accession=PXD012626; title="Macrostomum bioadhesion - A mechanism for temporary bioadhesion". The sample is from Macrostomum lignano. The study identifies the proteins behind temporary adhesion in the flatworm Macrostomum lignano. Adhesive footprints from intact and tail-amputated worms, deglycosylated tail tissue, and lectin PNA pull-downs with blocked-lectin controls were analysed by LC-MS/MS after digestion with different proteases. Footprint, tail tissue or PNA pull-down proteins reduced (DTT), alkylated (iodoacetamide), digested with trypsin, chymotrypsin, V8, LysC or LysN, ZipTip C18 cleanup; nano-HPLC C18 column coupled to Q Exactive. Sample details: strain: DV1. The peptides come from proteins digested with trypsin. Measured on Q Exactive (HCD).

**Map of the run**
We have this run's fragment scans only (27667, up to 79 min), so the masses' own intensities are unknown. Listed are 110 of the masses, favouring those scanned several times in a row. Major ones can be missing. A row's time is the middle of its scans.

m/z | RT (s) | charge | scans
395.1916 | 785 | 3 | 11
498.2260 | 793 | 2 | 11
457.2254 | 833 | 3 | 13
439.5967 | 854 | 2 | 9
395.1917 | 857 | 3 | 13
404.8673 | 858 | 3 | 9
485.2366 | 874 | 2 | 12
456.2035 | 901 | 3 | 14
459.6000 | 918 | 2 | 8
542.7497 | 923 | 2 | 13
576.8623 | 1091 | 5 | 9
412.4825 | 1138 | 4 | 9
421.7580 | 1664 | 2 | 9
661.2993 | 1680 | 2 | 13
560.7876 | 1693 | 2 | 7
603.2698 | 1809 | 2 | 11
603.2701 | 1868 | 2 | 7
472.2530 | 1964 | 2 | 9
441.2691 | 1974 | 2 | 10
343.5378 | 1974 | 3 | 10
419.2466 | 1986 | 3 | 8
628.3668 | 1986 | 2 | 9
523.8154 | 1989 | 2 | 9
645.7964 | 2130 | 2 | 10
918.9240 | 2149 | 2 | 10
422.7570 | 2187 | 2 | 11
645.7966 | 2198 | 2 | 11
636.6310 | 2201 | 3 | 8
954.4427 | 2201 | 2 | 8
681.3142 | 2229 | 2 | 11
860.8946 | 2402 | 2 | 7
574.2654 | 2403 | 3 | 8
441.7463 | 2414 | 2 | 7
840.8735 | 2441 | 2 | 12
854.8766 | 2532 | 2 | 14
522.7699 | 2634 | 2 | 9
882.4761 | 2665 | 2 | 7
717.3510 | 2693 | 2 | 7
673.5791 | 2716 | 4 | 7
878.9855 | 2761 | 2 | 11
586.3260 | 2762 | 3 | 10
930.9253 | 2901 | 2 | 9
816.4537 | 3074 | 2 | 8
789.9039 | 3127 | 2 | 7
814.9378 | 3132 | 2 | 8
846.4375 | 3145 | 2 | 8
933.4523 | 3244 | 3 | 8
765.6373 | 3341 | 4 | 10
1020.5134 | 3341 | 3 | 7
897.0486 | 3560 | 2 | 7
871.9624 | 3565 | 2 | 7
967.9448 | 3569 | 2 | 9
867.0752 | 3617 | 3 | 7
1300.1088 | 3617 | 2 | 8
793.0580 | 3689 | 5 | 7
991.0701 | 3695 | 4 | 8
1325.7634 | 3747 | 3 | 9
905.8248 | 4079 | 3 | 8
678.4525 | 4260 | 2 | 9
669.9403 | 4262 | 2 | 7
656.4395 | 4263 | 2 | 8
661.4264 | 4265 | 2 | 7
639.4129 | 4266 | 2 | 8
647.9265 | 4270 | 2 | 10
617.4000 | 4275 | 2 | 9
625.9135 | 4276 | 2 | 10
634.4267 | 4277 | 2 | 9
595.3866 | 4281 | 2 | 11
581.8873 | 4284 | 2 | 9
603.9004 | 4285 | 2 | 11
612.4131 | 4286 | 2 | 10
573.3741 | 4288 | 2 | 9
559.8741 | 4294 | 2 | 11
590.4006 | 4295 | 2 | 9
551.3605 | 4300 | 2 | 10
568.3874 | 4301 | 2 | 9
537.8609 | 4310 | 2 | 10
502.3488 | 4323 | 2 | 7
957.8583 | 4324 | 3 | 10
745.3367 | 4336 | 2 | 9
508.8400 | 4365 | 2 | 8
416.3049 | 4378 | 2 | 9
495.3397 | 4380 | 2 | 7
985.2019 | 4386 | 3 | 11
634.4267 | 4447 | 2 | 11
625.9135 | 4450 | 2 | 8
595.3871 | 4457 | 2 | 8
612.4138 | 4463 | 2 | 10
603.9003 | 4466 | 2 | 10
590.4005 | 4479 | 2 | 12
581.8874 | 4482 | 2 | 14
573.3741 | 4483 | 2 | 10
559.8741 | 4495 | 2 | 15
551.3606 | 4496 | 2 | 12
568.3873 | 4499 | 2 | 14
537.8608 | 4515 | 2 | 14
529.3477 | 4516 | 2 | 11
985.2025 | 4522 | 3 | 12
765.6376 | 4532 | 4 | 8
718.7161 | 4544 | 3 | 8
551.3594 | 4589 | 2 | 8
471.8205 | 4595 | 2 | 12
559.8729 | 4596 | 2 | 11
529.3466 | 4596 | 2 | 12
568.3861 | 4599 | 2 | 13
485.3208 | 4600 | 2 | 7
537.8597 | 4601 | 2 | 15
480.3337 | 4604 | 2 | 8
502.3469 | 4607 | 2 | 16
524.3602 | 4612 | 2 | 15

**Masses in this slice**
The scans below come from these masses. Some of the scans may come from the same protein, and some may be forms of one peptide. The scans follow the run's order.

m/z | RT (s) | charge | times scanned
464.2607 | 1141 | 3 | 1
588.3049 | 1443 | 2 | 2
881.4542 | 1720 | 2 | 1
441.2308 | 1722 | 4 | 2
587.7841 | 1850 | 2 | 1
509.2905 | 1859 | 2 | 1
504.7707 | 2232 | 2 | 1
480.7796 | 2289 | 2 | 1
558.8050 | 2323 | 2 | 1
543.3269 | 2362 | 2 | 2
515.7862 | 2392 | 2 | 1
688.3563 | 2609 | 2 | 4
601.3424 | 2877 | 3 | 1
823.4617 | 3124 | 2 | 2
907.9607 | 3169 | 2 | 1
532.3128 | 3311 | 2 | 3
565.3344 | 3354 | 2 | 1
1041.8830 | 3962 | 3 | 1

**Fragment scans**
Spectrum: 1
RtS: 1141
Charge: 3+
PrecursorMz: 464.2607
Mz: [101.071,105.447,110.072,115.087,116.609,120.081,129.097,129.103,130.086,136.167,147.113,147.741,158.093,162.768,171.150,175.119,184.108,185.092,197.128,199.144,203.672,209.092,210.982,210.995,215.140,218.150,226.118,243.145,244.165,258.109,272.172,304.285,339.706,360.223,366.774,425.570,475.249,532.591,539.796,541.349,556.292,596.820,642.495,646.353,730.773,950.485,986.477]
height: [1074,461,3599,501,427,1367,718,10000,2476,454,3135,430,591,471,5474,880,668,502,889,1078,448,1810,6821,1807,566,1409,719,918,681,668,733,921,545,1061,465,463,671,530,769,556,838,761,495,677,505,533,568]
Possible peptides:
* VVNKEAFKDAAAK (99%)
Peak assignments: 129.103 = y(1)-H2O; 171.150 = a(2); 147.113 = y(1); 130.086 = y(1)-NH3; 218.150 = y(2); 120.081 = immonium F; 199.144 = b(2); 360.223 = y(4); 539.796 = y(10)(2+); 596.820 = y(11)(2+); 646.353 = y(12)(2+); 475.249 = y(5); 258.109 = int. DAA; 950.485 = y(9)

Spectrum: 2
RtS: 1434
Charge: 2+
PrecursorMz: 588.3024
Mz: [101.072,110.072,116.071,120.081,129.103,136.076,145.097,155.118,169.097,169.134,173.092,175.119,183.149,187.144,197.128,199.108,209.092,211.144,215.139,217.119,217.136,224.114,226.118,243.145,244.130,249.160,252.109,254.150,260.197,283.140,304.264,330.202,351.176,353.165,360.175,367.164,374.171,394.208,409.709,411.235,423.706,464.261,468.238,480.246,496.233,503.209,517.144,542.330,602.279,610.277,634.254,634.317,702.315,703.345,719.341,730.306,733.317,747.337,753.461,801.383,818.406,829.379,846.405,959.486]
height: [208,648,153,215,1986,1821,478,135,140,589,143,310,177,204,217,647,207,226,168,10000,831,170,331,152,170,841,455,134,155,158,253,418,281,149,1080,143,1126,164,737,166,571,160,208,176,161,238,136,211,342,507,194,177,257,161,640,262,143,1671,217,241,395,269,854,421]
Possible peptides:
* IMNHNHVLPT (98%)
Peak assignments: 217.119 = y(2); 747.337 = b(6); 374.171 = b(6)(2+); 846.405 = b(7); 217.136 = a(2); 110.072 = immonium H; 199.108 = y(2)-H2O; 719.341 = a(6); 423.706 = b(7)(2+); 610.277 = b(5); 252.109 = int. NH; 959.486 = b(8); 330.202 = y(3); 818.406 = a(7); 351.176 = int. NHV; 829.379 = b(7)-NH3; 730.306 = b(6)-NH3; 503.209 = int. NHNH; 211.144 = int. LP; 468.238 = a(4); 183.149 = int. LP-CO; 480.246 = b(8)(2+); 224.114 = int. NH-CO; 496.233 = b(4); 464.261 = int. NHVL

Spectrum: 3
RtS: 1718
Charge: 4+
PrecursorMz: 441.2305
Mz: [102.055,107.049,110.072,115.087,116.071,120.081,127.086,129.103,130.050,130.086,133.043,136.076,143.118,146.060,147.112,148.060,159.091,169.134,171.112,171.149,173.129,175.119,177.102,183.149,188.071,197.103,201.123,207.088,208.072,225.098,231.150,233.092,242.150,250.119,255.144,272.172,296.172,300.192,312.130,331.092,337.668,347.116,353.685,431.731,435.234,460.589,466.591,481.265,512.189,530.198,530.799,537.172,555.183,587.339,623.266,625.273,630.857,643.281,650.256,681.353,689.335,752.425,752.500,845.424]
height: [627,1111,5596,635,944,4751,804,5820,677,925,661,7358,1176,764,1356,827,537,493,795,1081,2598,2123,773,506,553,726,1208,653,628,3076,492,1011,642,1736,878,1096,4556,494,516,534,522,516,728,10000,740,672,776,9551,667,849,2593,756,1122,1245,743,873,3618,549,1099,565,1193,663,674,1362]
Possible peptides:
* NYSHSLVVGVDRYPR (99%)
Peak assignments: 431.731 = y(7)(2+); 481.265 = y(8)(2+); 136.076 = immonium Y; 110.072 = immonium H; 296.172 = y(4)(2+); 630.857 = y(11)(2+); 225.098 = int. SH; 173.129 = int. SL-CO; 530.799 = y(9)(2+); 175.119 = y(1); 250.119 = a(2); 845.424 = y(7)-NH3; 587.339 = y(10)(2+); 201.123 = int. SL; 689.335 = y(5)-NH3; 272.172 = y(2); 255.144 = y(2)-NH3; 466.591 = y(12)(3+); 435.234 = y(3); 353.685 = y(5)(2+); 197.103 = int. SH-CO; 207.088 = int. SH-H2O; 312.130 = int. SHS; 300.192 = int. SLV

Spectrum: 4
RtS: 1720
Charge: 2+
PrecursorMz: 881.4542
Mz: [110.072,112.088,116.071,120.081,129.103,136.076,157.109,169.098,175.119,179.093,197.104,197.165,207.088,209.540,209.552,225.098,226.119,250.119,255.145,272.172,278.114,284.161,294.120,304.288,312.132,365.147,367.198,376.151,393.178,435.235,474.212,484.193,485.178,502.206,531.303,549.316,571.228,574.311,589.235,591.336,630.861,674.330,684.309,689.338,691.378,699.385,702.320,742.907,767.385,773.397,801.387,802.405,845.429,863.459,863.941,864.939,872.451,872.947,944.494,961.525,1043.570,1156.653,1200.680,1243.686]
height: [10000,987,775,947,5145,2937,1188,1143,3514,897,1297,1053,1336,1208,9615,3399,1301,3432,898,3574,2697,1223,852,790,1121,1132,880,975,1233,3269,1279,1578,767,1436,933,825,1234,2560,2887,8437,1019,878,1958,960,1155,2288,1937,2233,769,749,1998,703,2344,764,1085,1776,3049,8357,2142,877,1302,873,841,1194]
Same neutral mass as scan 3, in a different charge state and at about the same time. Shared peaks include scan 3's y(1), y(2), y(3) and y(11)(2+).
Possible peptides:
* NYSHSLVVGVDRYPR (99%)
Peak assignments: 110.072 = immonium H; 591.336 = y(4); 872.947 = precursor-NH3(2+); 272.172 = y(2); 175.119 = y(1); 250.119 = a(2); 225.098 = int. SH; 435.235 = y(3); 872.451 = precursor-H2O(2+); 136.076 = immonium Y; 589.235 = b(5); 278.114 = b(2); 574.311 = y(4)-NH3; 845.429 = y(7)-NH3; 699.385 = y(12)(2+); 742.907 = y(13)(2+); 944.494 = y(8)-NH3; 801.387 = b(7); 684.309 = b(6)-H2O; 702.320 = b(6); 484.193 = b(4)-H2O; 502.206 = b(4); 207.088 = int. SH-H2O; 1043.570 = y(9)-NH3; 197.104 = int. SH-CO; 474.212 = a(4); 571.228 = b(5)-H2O; 1243.686 = y(11)-NH3; 157.109 = y(1)-H2O; 365.147 = b(3); 312.132 = int. SHS; 630.861 = y(11)(2+); 112.088 = immonium R-NH3; 689.338 = y(5)-NH3; 255.145 = y(2)-NH3; 674.330 = a(6); 961.525 = y(8); 1156.653 = y(10)-NH3; 294.120 = int. SHS-H2O; 485.178 = b(4)-NH3; 773.397 = a(7)

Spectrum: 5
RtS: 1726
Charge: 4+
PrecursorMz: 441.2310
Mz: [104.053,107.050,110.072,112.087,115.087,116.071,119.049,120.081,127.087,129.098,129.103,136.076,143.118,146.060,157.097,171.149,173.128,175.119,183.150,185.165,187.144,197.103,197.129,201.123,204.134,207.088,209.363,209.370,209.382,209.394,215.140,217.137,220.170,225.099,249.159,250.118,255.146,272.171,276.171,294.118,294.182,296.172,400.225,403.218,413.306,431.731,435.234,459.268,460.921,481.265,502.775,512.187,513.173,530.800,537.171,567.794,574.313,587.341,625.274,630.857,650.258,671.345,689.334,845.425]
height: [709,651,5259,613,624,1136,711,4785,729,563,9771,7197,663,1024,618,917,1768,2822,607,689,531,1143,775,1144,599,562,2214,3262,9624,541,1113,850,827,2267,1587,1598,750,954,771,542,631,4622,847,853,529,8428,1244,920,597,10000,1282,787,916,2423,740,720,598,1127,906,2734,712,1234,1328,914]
Same neutral mass as scan 4, at another charge and at about the same time. Shared peaks include that scan's y(1), y(2), y(3) and y(11)(2+).
Possible peptides:
* NYSHSLVVGVDRYPR (99%)
Peak assignments: 481.265 = y(8)(2+); 129.103 = int. VG-CO; 431.731 = y(7)(2+); 136.076 = immonium Y; 110.072 = immonium H; 296.172 = y(4)(2+); 175.119 = y(1); 630.857 = y(11)(2+); 530.800 = y(9)(2+); 225.099 = int. SH; 173.128 = int. SL-CO; 250.118 = a(2); 689.334 = y(5)-NH3; 435.234 = y(3); 201.123 = int. SL; 197.103 = int. SH-CO; 587.341 = y(10)(2+); 272.171 = y(2); 845.425 = y(7)-NH3; 403.218 = y(6)(2+); 255.146 = y(2)-NH3; 157.097 = int. VG; 112.087 = immonium R-NH3; 574.313 = y(4)-NH3; 207.088 = int. SH-H2O

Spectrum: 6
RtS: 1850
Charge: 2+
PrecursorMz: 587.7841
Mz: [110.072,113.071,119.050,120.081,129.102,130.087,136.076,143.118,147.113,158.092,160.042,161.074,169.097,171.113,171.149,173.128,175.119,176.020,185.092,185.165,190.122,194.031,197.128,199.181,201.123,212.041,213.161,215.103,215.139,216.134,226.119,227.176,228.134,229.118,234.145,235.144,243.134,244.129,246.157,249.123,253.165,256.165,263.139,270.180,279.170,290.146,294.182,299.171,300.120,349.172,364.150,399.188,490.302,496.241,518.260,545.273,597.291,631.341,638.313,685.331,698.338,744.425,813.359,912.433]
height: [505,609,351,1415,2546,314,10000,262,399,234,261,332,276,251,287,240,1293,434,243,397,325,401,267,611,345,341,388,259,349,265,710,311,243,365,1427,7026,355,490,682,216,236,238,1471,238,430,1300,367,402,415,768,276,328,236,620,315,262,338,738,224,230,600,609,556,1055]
Possible peptides:
* YVVDTTFDSK (99%)
Peak assignments: 136.076 = immonium Y; 235.144 = a(2); 129.102 = y(1)-H2O; 263.139 = b(2); 234.145 = y(2); 120.081 = immonium F; 290.146 = y(5)-H2O(2+); 912.433 = y(8); 349.172 = y(3); 496.241 = y(4); 698.338 = y(6); 813.359 = y(7); 147.113 = y(1); 597.291 = y(5); 130.087 = y(1)-NH3; 364.150 = int. TFD; 216.134 = y(2)-H2O; 215.103 = int. VD; 249.123 = int. TF
Likely co-fragmented peptide: GMDKLIIDDR (2+), giving 175.119 = y(1); 518.260 = y(4); 545.273 = b(5); 631.341 = y(5); 744.425 = y(6)

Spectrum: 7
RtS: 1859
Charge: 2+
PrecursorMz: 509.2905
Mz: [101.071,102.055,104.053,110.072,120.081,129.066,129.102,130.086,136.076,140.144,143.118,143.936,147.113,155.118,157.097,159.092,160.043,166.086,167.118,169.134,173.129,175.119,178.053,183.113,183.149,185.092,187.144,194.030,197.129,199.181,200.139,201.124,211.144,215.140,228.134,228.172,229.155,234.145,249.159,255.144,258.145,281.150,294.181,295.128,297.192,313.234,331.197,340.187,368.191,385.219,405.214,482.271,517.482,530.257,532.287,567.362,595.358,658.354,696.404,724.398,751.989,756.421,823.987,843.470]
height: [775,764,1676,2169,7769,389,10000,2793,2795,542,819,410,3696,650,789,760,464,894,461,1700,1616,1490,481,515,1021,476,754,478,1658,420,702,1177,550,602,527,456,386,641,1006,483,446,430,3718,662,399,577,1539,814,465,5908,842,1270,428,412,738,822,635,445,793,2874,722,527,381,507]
Possible peptides:
* RLDPIEFK (85%)
Peak assignments: 129.102 = y(1)-H2O; 120.081 = immonium F; 385.219 = b(3); 294.181 = y(2); 147.113 = y(1); 724.398 = b(6); 130.086 = y(1)-NH3; 482.271 = b(4); 405.214 = y(3)-H2O; 567.362 = a(5); 340.187 = int. PIE; 696.404 = a(6); 102.055 = immonium E; 595.358 = b(5); 368.191 = b(3)-NH3

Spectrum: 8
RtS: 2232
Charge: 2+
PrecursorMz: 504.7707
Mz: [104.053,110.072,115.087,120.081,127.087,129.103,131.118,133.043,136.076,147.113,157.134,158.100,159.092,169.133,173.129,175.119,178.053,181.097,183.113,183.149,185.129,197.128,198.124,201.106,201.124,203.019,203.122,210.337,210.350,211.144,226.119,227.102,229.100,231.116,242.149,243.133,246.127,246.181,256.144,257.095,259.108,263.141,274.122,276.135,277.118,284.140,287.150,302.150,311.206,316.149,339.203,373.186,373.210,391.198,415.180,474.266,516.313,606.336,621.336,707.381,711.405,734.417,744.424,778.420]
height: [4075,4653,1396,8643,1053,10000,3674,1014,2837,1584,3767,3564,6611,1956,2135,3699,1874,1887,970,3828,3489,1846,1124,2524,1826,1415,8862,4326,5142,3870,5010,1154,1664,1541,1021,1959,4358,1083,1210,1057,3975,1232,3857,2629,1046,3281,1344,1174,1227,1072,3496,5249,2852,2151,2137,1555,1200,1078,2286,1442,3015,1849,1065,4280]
Possible peptides:
* IC[+57.0215]LFGGNVK isolated at M+1 (80%)
Peak assignments: 129.103 = y(1)-H2O; 120.081 = immonium F; 246.127 = a(2); 274.122 = b(2); 621.336 = y(6); 734.417 = y(7); 147.113 = y(1); 474.266 = y(5); 246.181 = y(2); 133.043 = immonium C(cam)

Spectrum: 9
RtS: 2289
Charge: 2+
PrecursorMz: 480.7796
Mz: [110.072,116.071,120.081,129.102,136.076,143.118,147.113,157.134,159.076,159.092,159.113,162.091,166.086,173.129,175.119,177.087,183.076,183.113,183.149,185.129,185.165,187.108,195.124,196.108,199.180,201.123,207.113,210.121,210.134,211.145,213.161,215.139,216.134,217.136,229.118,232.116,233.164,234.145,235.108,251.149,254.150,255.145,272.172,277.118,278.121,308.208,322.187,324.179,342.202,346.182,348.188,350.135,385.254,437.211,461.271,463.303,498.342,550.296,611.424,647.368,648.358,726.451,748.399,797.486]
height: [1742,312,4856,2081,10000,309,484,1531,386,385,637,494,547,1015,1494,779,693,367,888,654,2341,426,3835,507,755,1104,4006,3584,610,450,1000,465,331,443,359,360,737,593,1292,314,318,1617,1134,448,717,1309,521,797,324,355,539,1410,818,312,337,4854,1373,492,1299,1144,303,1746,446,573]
Possible peptides:
* YADLILPR (99%)
Peak assignments: 136.076 = immonium Y; 207.113 = a(2); 726.451 = y(6); 255.145 = y(2)-NH3; 175.119 = y(1); 350.135 = b(3); 498.342 = y(4); 611.424 = y(5); 235.108 = b(2); 272.172 = y(2); 385.254 = y(3); 797.486 = y(7); 342.202 = int. DLI

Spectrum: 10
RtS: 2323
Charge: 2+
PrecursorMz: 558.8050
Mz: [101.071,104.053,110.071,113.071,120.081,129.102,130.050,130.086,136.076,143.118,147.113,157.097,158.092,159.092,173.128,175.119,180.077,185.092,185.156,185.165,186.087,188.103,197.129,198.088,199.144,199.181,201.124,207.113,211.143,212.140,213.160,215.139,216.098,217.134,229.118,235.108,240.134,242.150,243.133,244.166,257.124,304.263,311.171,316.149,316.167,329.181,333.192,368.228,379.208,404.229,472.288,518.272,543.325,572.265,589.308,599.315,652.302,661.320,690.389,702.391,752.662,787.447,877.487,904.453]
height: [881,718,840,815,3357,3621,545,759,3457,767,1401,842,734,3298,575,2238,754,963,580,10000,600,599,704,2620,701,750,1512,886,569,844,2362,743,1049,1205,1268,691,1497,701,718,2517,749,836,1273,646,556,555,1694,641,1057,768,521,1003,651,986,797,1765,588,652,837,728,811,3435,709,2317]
Possible peptides:
* LVSDIANAWK (99%)
Peak assignments: 185.165 = a(2); 129.102 = y(1)-H2O; 159.092 = immonium W; 213.160 = b(2); 904.453 = y(8); 333.192 = y(2); 147.113 = y(1); 518.272 = y(4); 589.308 = y(5); 404.229 = y(3); 130.086 = y(1)-NH3; 257.124 = int. ANA; 702.391 = y(6); 316.149 = int. SDI; 316.167 = y(2)-NH3

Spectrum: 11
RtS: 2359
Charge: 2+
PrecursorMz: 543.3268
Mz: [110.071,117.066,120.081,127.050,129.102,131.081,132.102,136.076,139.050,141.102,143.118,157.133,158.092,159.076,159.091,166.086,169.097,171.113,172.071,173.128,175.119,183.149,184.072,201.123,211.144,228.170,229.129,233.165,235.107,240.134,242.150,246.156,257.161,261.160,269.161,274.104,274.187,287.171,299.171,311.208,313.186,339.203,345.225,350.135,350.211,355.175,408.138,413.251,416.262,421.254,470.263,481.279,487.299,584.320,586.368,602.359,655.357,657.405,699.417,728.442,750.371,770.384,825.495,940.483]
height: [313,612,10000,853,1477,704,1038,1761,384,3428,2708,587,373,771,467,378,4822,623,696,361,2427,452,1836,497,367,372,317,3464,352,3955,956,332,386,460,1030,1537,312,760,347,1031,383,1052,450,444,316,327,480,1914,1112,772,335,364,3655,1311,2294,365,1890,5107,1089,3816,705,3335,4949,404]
Possible peptides:
* LFPAAVAAVAR (99%)
Peak assignments: 120.081 = immonium F; 657.405 = y(7); 825.495 = y(9); 169.097 = int. PA; 240.134 = int. PAA; 728.442 = y(8); 487.299 = y(5); 233.165 = a(2); 141.102 = int. PA-CO; 143.118 = int. AV-CO; 175.119 = y(1); 586.368 = y(6); 413.251 = y(9)(2+); 416.262 = y(4); 339.203 = int. PAAV; 242.150 = int. AAV; 171.113 = int. AV; 261.160 = b(2); 345.225 = y(3); 313.186 = int. AAVA; 158.092 = y(1)-NH3; 481.279 = int. PAAVAA; 246.156 = y(2); 229.129 = y(2)-NH3
Likely co-fragmented peptide: GSGIDAYFVR (2+), giving 274.187 = y(2); 421.254 = y(3); 584.320 = y(4); 655.357 = y(5); 770.384 = y(6)

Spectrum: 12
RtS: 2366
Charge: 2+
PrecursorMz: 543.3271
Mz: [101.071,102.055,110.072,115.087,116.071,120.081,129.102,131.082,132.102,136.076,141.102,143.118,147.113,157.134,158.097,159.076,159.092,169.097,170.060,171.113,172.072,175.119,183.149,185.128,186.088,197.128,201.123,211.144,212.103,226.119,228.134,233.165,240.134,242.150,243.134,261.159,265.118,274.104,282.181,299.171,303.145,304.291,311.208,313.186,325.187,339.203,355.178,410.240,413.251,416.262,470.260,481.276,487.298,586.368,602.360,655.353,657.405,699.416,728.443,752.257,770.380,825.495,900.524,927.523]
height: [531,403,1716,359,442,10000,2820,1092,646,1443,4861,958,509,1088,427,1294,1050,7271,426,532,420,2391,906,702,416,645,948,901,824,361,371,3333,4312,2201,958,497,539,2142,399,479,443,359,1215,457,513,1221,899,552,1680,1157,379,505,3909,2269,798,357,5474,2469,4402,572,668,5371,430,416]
Same precursor as scan 11 and at about the same time. Shared peaks include scan 11's y(1), y(4), y(5), y(6), y(7), y(8), y(9) and y(9)(2+).
Possible peptides:
* LFPAAVAAVAR (99%)
Peak assignments: 120.081 = immonium F; 169.097 = int. PA; 657.405 = y(7); 825.495 = y(9); 141.102 = int. PA-CO; 728.443 = y(8); 240.134 = int. PAA; 487.298 = y(5); 233.165 = a(2); 175.119 = y(1); 586.368 = y(6); 242.150 = int. AAV; 413.251 = y(9)(2+); 339.203 = int. PAAV; 416.262 = y(4); 143.118 = int. AV-CO; 410.240 = int. PAAVA; 171.113 = int. AV; 481.276 = int. PAAVAA; 261.159 = b(2); 313.186 = int. AAVA

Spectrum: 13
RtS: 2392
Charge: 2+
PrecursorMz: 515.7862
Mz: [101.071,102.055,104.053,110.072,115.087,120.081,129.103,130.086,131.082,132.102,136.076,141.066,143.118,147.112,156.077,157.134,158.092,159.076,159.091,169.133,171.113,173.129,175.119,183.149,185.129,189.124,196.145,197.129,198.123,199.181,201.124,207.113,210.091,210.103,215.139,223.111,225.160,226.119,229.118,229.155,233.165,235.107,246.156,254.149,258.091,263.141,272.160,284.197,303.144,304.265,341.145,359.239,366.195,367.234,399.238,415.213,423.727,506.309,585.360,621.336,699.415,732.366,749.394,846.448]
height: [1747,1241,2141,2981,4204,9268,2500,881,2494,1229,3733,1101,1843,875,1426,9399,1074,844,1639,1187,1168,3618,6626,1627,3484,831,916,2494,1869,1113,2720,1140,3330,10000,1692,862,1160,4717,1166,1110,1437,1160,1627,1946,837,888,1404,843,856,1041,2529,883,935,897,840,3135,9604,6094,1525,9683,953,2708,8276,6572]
Possible peptides:
* LAPQDFLAR (99%)
Peak assignments: 621.336 = y(5); 423.727 = y(7)(2+); 157.134 = a(2); 120.081 = immonium F; 749.394 = y(6); 175.119 = y(1); 846.448 = y(7); 506.309 = y(4); 226.119 = int. PQ; 185.129 = b(2); 415.213 = y(7)-NH3(2+); 732.366 = y(6)-NH3; 341.145 = int. PQD; 198.123 = int. PQ-CO; 101.071 = immonium Q; 246.156 = y(2); 158.092 = y(1)-NH3; 366.195 = y(6)-H2O(2+); 359.239 = y(3)

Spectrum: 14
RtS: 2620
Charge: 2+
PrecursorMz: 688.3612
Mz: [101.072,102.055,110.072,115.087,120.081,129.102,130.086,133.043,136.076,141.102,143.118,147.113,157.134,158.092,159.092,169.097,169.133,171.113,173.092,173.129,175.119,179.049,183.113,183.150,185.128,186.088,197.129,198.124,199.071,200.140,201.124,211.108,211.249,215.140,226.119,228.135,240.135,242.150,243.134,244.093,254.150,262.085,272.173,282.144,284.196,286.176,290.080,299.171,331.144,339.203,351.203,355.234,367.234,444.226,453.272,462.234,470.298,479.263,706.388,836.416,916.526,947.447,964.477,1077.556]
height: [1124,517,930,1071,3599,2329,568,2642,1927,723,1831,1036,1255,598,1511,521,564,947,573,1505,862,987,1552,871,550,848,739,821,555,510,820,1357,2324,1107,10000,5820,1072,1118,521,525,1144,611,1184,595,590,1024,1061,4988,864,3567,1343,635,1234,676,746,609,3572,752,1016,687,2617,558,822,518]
Possible peptides:
* LNAIQDELQGFK (99%)
Peak assignments: 228.135 = b(2); 299.171 = b(3); 120.081 = immonium F; 129.102 = y(1)-H2O; 211.108 = b(2)-NH3; 351.203 = y(3); 101.072 = immonium Q; 147.113 = y(1); 964.477 = y(8); 479.263 = y(4); 836.416 = y(7); 462.234 = y(4)-NH3; 282.144 = b(3)-NH3; 130.086 = y(1)-NH3; 947.447 = y(8)-NH3; 1077.556 = y(9); 102.055 = immonium E; 200.140 = a(2)

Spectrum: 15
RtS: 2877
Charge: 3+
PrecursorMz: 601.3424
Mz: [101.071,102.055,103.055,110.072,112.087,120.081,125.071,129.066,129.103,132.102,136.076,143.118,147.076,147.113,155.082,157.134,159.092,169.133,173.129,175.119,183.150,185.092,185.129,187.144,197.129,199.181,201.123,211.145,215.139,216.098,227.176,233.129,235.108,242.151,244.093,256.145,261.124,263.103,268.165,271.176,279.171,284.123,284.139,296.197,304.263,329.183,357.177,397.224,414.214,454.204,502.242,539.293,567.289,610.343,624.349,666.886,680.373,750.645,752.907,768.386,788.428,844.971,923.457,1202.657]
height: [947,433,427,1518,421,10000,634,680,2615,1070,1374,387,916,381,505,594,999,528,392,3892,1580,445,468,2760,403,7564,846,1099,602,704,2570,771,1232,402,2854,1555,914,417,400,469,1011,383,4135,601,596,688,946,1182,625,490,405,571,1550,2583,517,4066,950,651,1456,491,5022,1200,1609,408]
Possible peptides:
* ILAGDLPYVTSEVLRR (90%)
Peak assignments: 199.181 = a(2); 788.428 = y(14)(2+); 666.886 = y(11)(2+); 175.119 = y(1); 244.093 = int. AGD; 610.343 = y(10)(2+); 227.176 = b(2); 752.907 = y(13)(2+); 136.076 = immonium Y; 844.971 = y(15)(2+); 357.177 = int. LAGD; 102.055 = immonium E; 112.087 = immonium R-NH3; 1202.657 = y(10)-NH3; 242.151 = int. LAG

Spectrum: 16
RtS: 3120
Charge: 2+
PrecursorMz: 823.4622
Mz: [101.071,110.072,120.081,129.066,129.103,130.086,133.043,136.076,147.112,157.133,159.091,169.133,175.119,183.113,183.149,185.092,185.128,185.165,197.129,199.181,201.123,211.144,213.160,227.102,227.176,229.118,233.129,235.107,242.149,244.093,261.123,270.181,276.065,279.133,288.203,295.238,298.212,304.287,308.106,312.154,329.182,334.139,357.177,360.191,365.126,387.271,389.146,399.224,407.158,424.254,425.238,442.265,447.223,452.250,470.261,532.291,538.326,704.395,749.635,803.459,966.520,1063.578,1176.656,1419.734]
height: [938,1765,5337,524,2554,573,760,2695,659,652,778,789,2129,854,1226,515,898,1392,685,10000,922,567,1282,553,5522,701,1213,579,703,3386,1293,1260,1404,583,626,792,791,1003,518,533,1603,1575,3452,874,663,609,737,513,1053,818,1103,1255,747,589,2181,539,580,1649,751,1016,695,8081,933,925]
Compared with scan 15, the neutral mass is about 156.10 Da lighter. Recurring here: that scan's b(2) and y(1). Moved by the same mass, divided by the ion's charge: that scan's y(10)(2+) to 532.291 (y(9)(2+) here).
Possible peptides:
* ILAGDLPYVTSEVLR (99%)
Peak assignments: 199.181 = a(2); 1063.578 = y(9); 227.176 = b(2); 357.177 = int. LAGD; 244.093 = int. AGD; 136.076 = immonium Y; 470.261 = b(5); 175.119 = y(1); 704.395 = y(6); 185.165 = int. VL-CO; 261.123 = int. PY; 213.160 = int. VL; 442.265 = a(5); 183.149 = int. LP-CO; 233.129 = int. PY-CO; 803.459 = y(7); 101.071 = int. AG-CO; 1176.656 = y(10); 1419.734 = y(13); 201.123 = int. VT; 185.128 = int. LA; 360.191 = int. PYV; 183.113 = int. VT-H2O; 298.212 = b(3); 242.149 = int. LAG; 229.118 = int. DL; 966.520 = y(8); 157.133 = int. LA-CO; 288.203 = y(2); 387.271 = y(3); 452.250 = b(5)-H2O; 211.144 = int. LP; 532.291 = y(9)(2+); 129.066 = int. AG

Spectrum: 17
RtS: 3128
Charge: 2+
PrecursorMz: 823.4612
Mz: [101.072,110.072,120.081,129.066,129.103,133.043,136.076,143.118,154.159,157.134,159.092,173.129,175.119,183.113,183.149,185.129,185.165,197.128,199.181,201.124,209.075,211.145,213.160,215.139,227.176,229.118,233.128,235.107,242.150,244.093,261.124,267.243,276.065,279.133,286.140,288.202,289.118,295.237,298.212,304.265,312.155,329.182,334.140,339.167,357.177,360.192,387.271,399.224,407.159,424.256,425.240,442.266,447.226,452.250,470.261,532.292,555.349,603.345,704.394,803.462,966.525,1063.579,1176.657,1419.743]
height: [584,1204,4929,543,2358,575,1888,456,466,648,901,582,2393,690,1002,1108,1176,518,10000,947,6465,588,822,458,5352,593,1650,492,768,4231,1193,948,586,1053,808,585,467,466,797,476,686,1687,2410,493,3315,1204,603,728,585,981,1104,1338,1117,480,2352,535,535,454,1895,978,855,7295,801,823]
Same precursor as scan 16 and at about the same time. Shared peaks include scan 16's y(3), y(6), y(7), y(8), y(9), y(9)(2+), y(10) and y(13).
Possible peptides:
* ILAGDLPYVTSEVLR (99%)
Peak assignments: 199.181 = a(2); 1063.579 = y(9); 227.176 = b(2); 244.093 = int. AGD; 357.177 = int. LAGD; 175.119 = y(1); 470.261 = b(5); 704.394 = y(6); 136.076 = immonium Y; 233.128 = int. PY-CO; 442.266 = a(5); 360.192 = int. PYV; 261.124 = int. PY; 185.165 = int. VL-CO; 185.129 = int. LA; 183.149 = int. LP-CO; 803.462 = y(7); 201.124 = int. VT; 966.525 = y(8); 1419.743 = y(13); 213.160 = int. VL; 286.140 = int. GDL; 1176.657 = y(10); 298.212 = b(3); 242.150 = int. LAG; 183.113 = int. VT-H2O; 157.134 = int. LA-CO; 387.271 = y(3); 229.118 = int. DL; 211.145 = int. LP; 288.202 = y(2); 101.072 = int. AG-CO; 173.129 = int. VT-CO; 129.066 = int. AG; 532.292 = y(9)(2+); 452.250 = b(5)-H2O; 603.345 = y(5)

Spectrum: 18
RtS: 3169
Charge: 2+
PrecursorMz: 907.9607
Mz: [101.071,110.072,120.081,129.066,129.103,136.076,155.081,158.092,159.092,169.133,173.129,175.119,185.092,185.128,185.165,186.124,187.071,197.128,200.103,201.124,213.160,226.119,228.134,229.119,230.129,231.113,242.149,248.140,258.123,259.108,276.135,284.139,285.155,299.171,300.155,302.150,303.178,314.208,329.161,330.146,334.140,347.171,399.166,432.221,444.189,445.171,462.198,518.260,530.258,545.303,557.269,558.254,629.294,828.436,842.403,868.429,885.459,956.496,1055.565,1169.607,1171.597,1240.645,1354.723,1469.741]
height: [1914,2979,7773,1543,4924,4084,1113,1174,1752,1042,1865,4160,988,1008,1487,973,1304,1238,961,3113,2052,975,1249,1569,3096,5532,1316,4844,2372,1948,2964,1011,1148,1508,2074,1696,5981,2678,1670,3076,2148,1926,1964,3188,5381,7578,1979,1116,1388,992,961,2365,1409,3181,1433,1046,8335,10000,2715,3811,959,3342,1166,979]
Possible peptides:
* QFADLANVAGPWIEQR (99%)
Peak assignments: 956.496 = y(8); 885.459 = y(7); 120.081 = immonium F; 445.171 = b(4)-NH3; 303.178 = y(2); 444.189 = b(4)-H2O; 248.140 = a(2); 175.119 = y(1); 1169.607 = y(10); 1240.645 = y(11); 432.221 = y(3); 828.436 = y(6); 201.124 = int. DL-CO; 330.146 = b(3)-NH3; 276.135 = b(2); 1055.565 = y(9); 258.123 = b(2)-H2O; 558.254 = b(5)-NH3; 334.140 = int. FAD; 300.155 = int. ADL; 462.198 = b(4); 259.108 = b(2)-NH3; 347.171 = b(3); 101.071 = a(1); 159.092 = immonium W; 329.161 = b(3)-H2O; 229.119 = int. DL; 129.066 = int. AG; 299.171 = int. LAN; 842.403 = b(8)-NH3; 629.294 = b(6)-NH3; 187.071 = int. AD; 228.134 = int. VAG; 158.092 = y(1)-NH3; 285.155 = int. ANV; 155.081 = int. GP; 868.429 = y(7)-NH3; 284.139 = int. PW; 185.128 = int. LA; 545.303 = y(4); 226.119 = int. AGP; 557.269 = b(5)-H2O

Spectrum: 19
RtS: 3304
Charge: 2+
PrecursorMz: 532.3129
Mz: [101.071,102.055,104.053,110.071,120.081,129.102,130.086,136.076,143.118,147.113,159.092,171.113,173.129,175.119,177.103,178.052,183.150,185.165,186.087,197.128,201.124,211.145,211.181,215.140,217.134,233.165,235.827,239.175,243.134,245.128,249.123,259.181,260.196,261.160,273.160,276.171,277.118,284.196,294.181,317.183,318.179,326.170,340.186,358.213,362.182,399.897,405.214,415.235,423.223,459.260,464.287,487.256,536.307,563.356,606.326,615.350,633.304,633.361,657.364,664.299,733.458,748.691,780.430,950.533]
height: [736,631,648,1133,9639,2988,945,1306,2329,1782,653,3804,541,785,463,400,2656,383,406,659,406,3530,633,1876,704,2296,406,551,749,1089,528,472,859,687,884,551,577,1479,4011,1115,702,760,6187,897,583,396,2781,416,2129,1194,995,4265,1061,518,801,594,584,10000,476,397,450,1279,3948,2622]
Possible peptides:
* IGIFPLEFK (99%)
Peak assignments: 633.361 = y(5); 120.081 = immonium F; 340.186 = int. PLE; 487.256 = int. FPLE; 294.181 = y(2); 780.430 = y(6); 171.113 = b(2); 211.145 = int. PL; 129.102 = y(1)-H2O; 405.214 = y(3)-H2O; 183.150 = int. PL-CO; 950.533 = y(8); 143.118 = a(2); 233.165 = int. IF-CO; 423.223 = y(3); 215.140 = int. LE-CO; 147.113 = y(1); 284.196 = b(3); 317.183 = y(5)(2+); 245.128 = int. FP; 536.307 = y(4); 130.086 = y(1)-NH3; 358.213 = int. IFP; 243.134 = int. LE; 217.134 = int. FP-CO; 318.179 = int. GIF; 261.160 = int. IF; 102.055 = immonium E; 615.350 = y(5)-H2O; 277.118 = int. EF; 276.171 = y(2)-H2O; 249.123 = int. EF-CO; 415.235 = int. GIFP

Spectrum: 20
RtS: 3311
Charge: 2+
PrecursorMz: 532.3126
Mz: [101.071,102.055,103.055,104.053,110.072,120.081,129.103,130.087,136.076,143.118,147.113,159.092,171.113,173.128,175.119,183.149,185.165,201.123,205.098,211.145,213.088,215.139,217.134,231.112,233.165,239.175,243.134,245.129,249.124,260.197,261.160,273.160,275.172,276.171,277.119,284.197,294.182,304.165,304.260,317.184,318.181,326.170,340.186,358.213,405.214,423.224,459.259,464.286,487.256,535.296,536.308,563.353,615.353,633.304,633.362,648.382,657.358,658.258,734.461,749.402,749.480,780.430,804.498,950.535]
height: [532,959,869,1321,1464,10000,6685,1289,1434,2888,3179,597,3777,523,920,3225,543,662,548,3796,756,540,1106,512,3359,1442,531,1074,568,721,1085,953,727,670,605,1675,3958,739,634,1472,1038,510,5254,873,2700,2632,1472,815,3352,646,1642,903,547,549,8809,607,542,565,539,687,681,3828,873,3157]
The same precursor as scan 19 and at about the same time. Shared peaks include that scan's y(1), y(2), y(3), y(4), y(5), y(5)(2+), y(6) and y(8).
Possible peptides:
* IGIFPLEFK (99%)
Peak assignments: 120.081 = immonium F; 633.362 = y(5); 129.103 = y(1)-H2O; 340.186 = int. PLE; 294.182 = y(2); 780.430 = y(6); 211.145 = int. PL; 171.113 = b(2); 233.165 = int. IF-CO; 487.256 = int. FPLE; 183.149 = int. PL-CO; 147.113 = y(1); 950.535 = y(8); 143.118 = a(2); 405.214 = y(3)-H2O; 423.224 = y(3); 284.197 = b(3); 536.308 = y(4); 317.184 = y(5)(2+); 130.087 = y(1)-NH3; 217.134 = int. FP-CO; 261.160 = int. IF; 245.129 = int. FP; 318.181 = int. GIF; 102.055 = immonium E; 358.213 = int. IFP; 276.171 = y(2)-H2O; 277.119 = int. EF; 249.124 = int. EF-CO; 615.353 = y(5)-H2O; 215.139 = int. LE-CO; 243.134 = int. LE

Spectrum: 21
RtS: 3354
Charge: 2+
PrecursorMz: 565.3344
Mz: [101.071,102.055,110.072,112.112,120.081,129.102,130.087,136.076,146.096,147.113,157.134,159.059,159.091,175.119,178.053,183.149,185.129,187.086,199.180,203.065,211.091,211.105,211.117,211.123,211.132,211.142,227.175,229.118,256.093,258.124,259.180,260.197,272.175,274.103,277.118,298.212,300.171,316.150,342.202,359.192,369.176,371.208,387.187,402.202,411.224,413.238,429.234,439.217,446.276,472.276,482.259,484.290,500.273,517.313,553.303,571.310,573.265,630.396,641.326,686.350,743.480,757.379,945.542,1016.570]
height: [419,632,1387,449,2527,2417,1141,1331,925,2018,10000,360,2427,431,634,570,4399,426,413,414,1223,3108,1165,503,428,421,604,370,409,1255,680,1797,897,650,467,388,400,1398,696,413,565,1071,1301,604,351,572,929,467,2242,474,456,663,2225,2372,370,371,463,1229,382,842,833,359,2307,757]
Possible peptides:
* LASDLLAWIK (99%)
Peak assignments: 157.134 = a(2); 185.129 = b(2); 159.091 = immonium W; 129.102 = y(1)-H2O; 517.313 = y(4); 945.542 = y(8); 446.276 = y(3); 500.273 = b(5); 147.113 = y(1); 260.197 = y(2); 316.150 = int. SDL; 387.187 = b(4); 258.124 = int. AW; 630.396 = y(5); 130.087 = y(1)-NH3; 371.208 = int. LAW; 429.234 = int. SDLL; 272.175 = int. WI-CO; 743.480 = y(6); 1016.570 = y(9); 342.202 = int. DLL; 484.290 = int. LLAW; 274.103 = int. ASD; 227.175 = int. LL; 413.238 = int. DLLA; 369.176 = b(4)-H2O; 472.276 = a(5); 482.259 = b(5)-H2O; 203.065 = int. SD; 199.180 = int. LL-CO; 359.192 = a(4); 256.093 = int. ASD-H2O; 300.171 = int. WI; 298.212 = int. LLA; 229.118 = int. DL

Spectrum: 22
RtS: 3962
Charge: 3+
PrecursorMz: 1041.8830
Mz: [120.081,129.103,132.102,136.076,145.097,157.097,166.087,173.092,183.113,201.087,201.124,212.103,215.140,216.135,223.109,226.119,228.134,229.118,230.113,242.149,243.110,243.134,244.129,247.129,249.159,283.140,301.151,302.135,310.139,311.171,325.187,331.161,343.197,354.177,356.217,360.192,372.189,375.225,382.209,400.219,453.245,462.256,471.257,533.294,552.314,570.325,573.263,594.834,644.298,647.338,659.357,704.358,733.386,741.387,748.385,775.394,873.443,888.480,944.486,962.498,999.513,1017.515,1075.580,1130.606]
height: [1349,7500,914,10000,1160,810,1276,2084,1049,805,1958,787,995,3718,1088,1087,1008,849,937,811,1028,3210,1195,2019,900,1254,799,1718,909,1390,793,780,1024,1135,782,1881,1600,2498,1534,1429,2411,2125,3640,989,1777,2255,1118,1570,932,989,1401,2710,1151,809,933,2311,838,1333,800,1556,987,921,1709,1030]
Possible peptides: none found

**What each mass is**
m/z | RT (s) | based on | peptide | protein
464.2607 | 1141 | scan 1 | VVNKEAFKDAAAK | Large ribosomal subunit protein eL27 (A0A1I8IN02)
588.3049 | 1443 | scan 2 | IMNHNHVLPT | Large ribosomal subunit protein eL27 (A0A1I8IN02)
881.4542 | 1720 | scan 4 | NYSHSLVVGVDRYPR | Large ribosomal subunit protein eL27 (A0A1I8IN02)
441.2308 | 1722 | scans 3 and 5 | NYSHSLVVGVDRYPR | Large ribosomal subunit protein eL27 (A0A1I8IN02)
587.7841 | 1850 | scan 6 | YVVDTTFDSK | Large ribosomal subunit protein eL27 (A0A1I8IN02)
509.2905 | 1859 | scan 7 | RLDPIEFK | Alpha-actinin (A0A267DFV1)
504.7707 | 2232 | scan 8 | IC[+57.0215]LFGGNVK isolated at M+1 (uncertain) | SEA domain-containing protein (A0A267FWN5), if the peptide is right
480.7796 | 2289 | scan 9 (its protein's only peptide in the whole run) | YADLILPR | uridine/cytidine kinase (A0A1I8IBK2) (rests on one peptide)
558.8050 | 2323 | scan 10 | LVSDIANAWK | Alpha-actinin (A0A267DFV1)
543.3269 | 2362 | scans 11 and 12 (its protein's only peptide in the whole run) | LFPAAVAAVAR | Trifunctional purine biosynthetic protein adenosine-3 (A0A267FYY8) (rests on one peptide)
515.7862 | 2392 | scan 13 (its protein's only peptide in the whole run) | LAPQDFLAR | AlaDh_PNT_N domain-containing protein (A0A1I8I4M3) (rests on one peptide)
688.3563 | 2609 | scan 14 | LNAIQDELQGFK | Alpha-actinin (A0A267DFV1)
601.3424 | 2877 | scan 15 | ILAGDLPYVTSEVLRR | Alpha-actinin (A0A267DFV1)
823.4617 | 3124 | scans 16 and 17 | ILAGDLPYVTSEVLR | Alpha-actinin (A0A267DFV1)
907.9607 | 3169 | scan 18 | QFADLANVAGPWIEQR | Alpha-actinin (A0A267DFV1)
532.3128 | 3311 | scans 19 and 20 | IGIFPLEFK | SEA domain-containing protein (A0A267FWN5)
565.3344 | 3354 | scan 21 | LASDLLAWIK | Alpha-actinin (A0A267DFV1)
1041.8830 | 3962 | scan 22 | unknown | -

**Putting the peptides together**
- Scans 1, 2, 3, 4, 5 and 6: 4 peptides of Large ribosomal subunit protein eL27 (A0A1I8IN02). These scans cover residues 112-126, 149-158, 160-169 and 434-446 of its 476 residues.
- Scans 7, 10, 14, 15, 16, 17, 18 and 21: 7 peptides of Alpha-actinin (BOX15_Mlig007449g5, A0A267DFV1). These scans cover residues 316-325, 394-403, 669-684, 707-718, 801-808 and 871-886 of its 928 residues.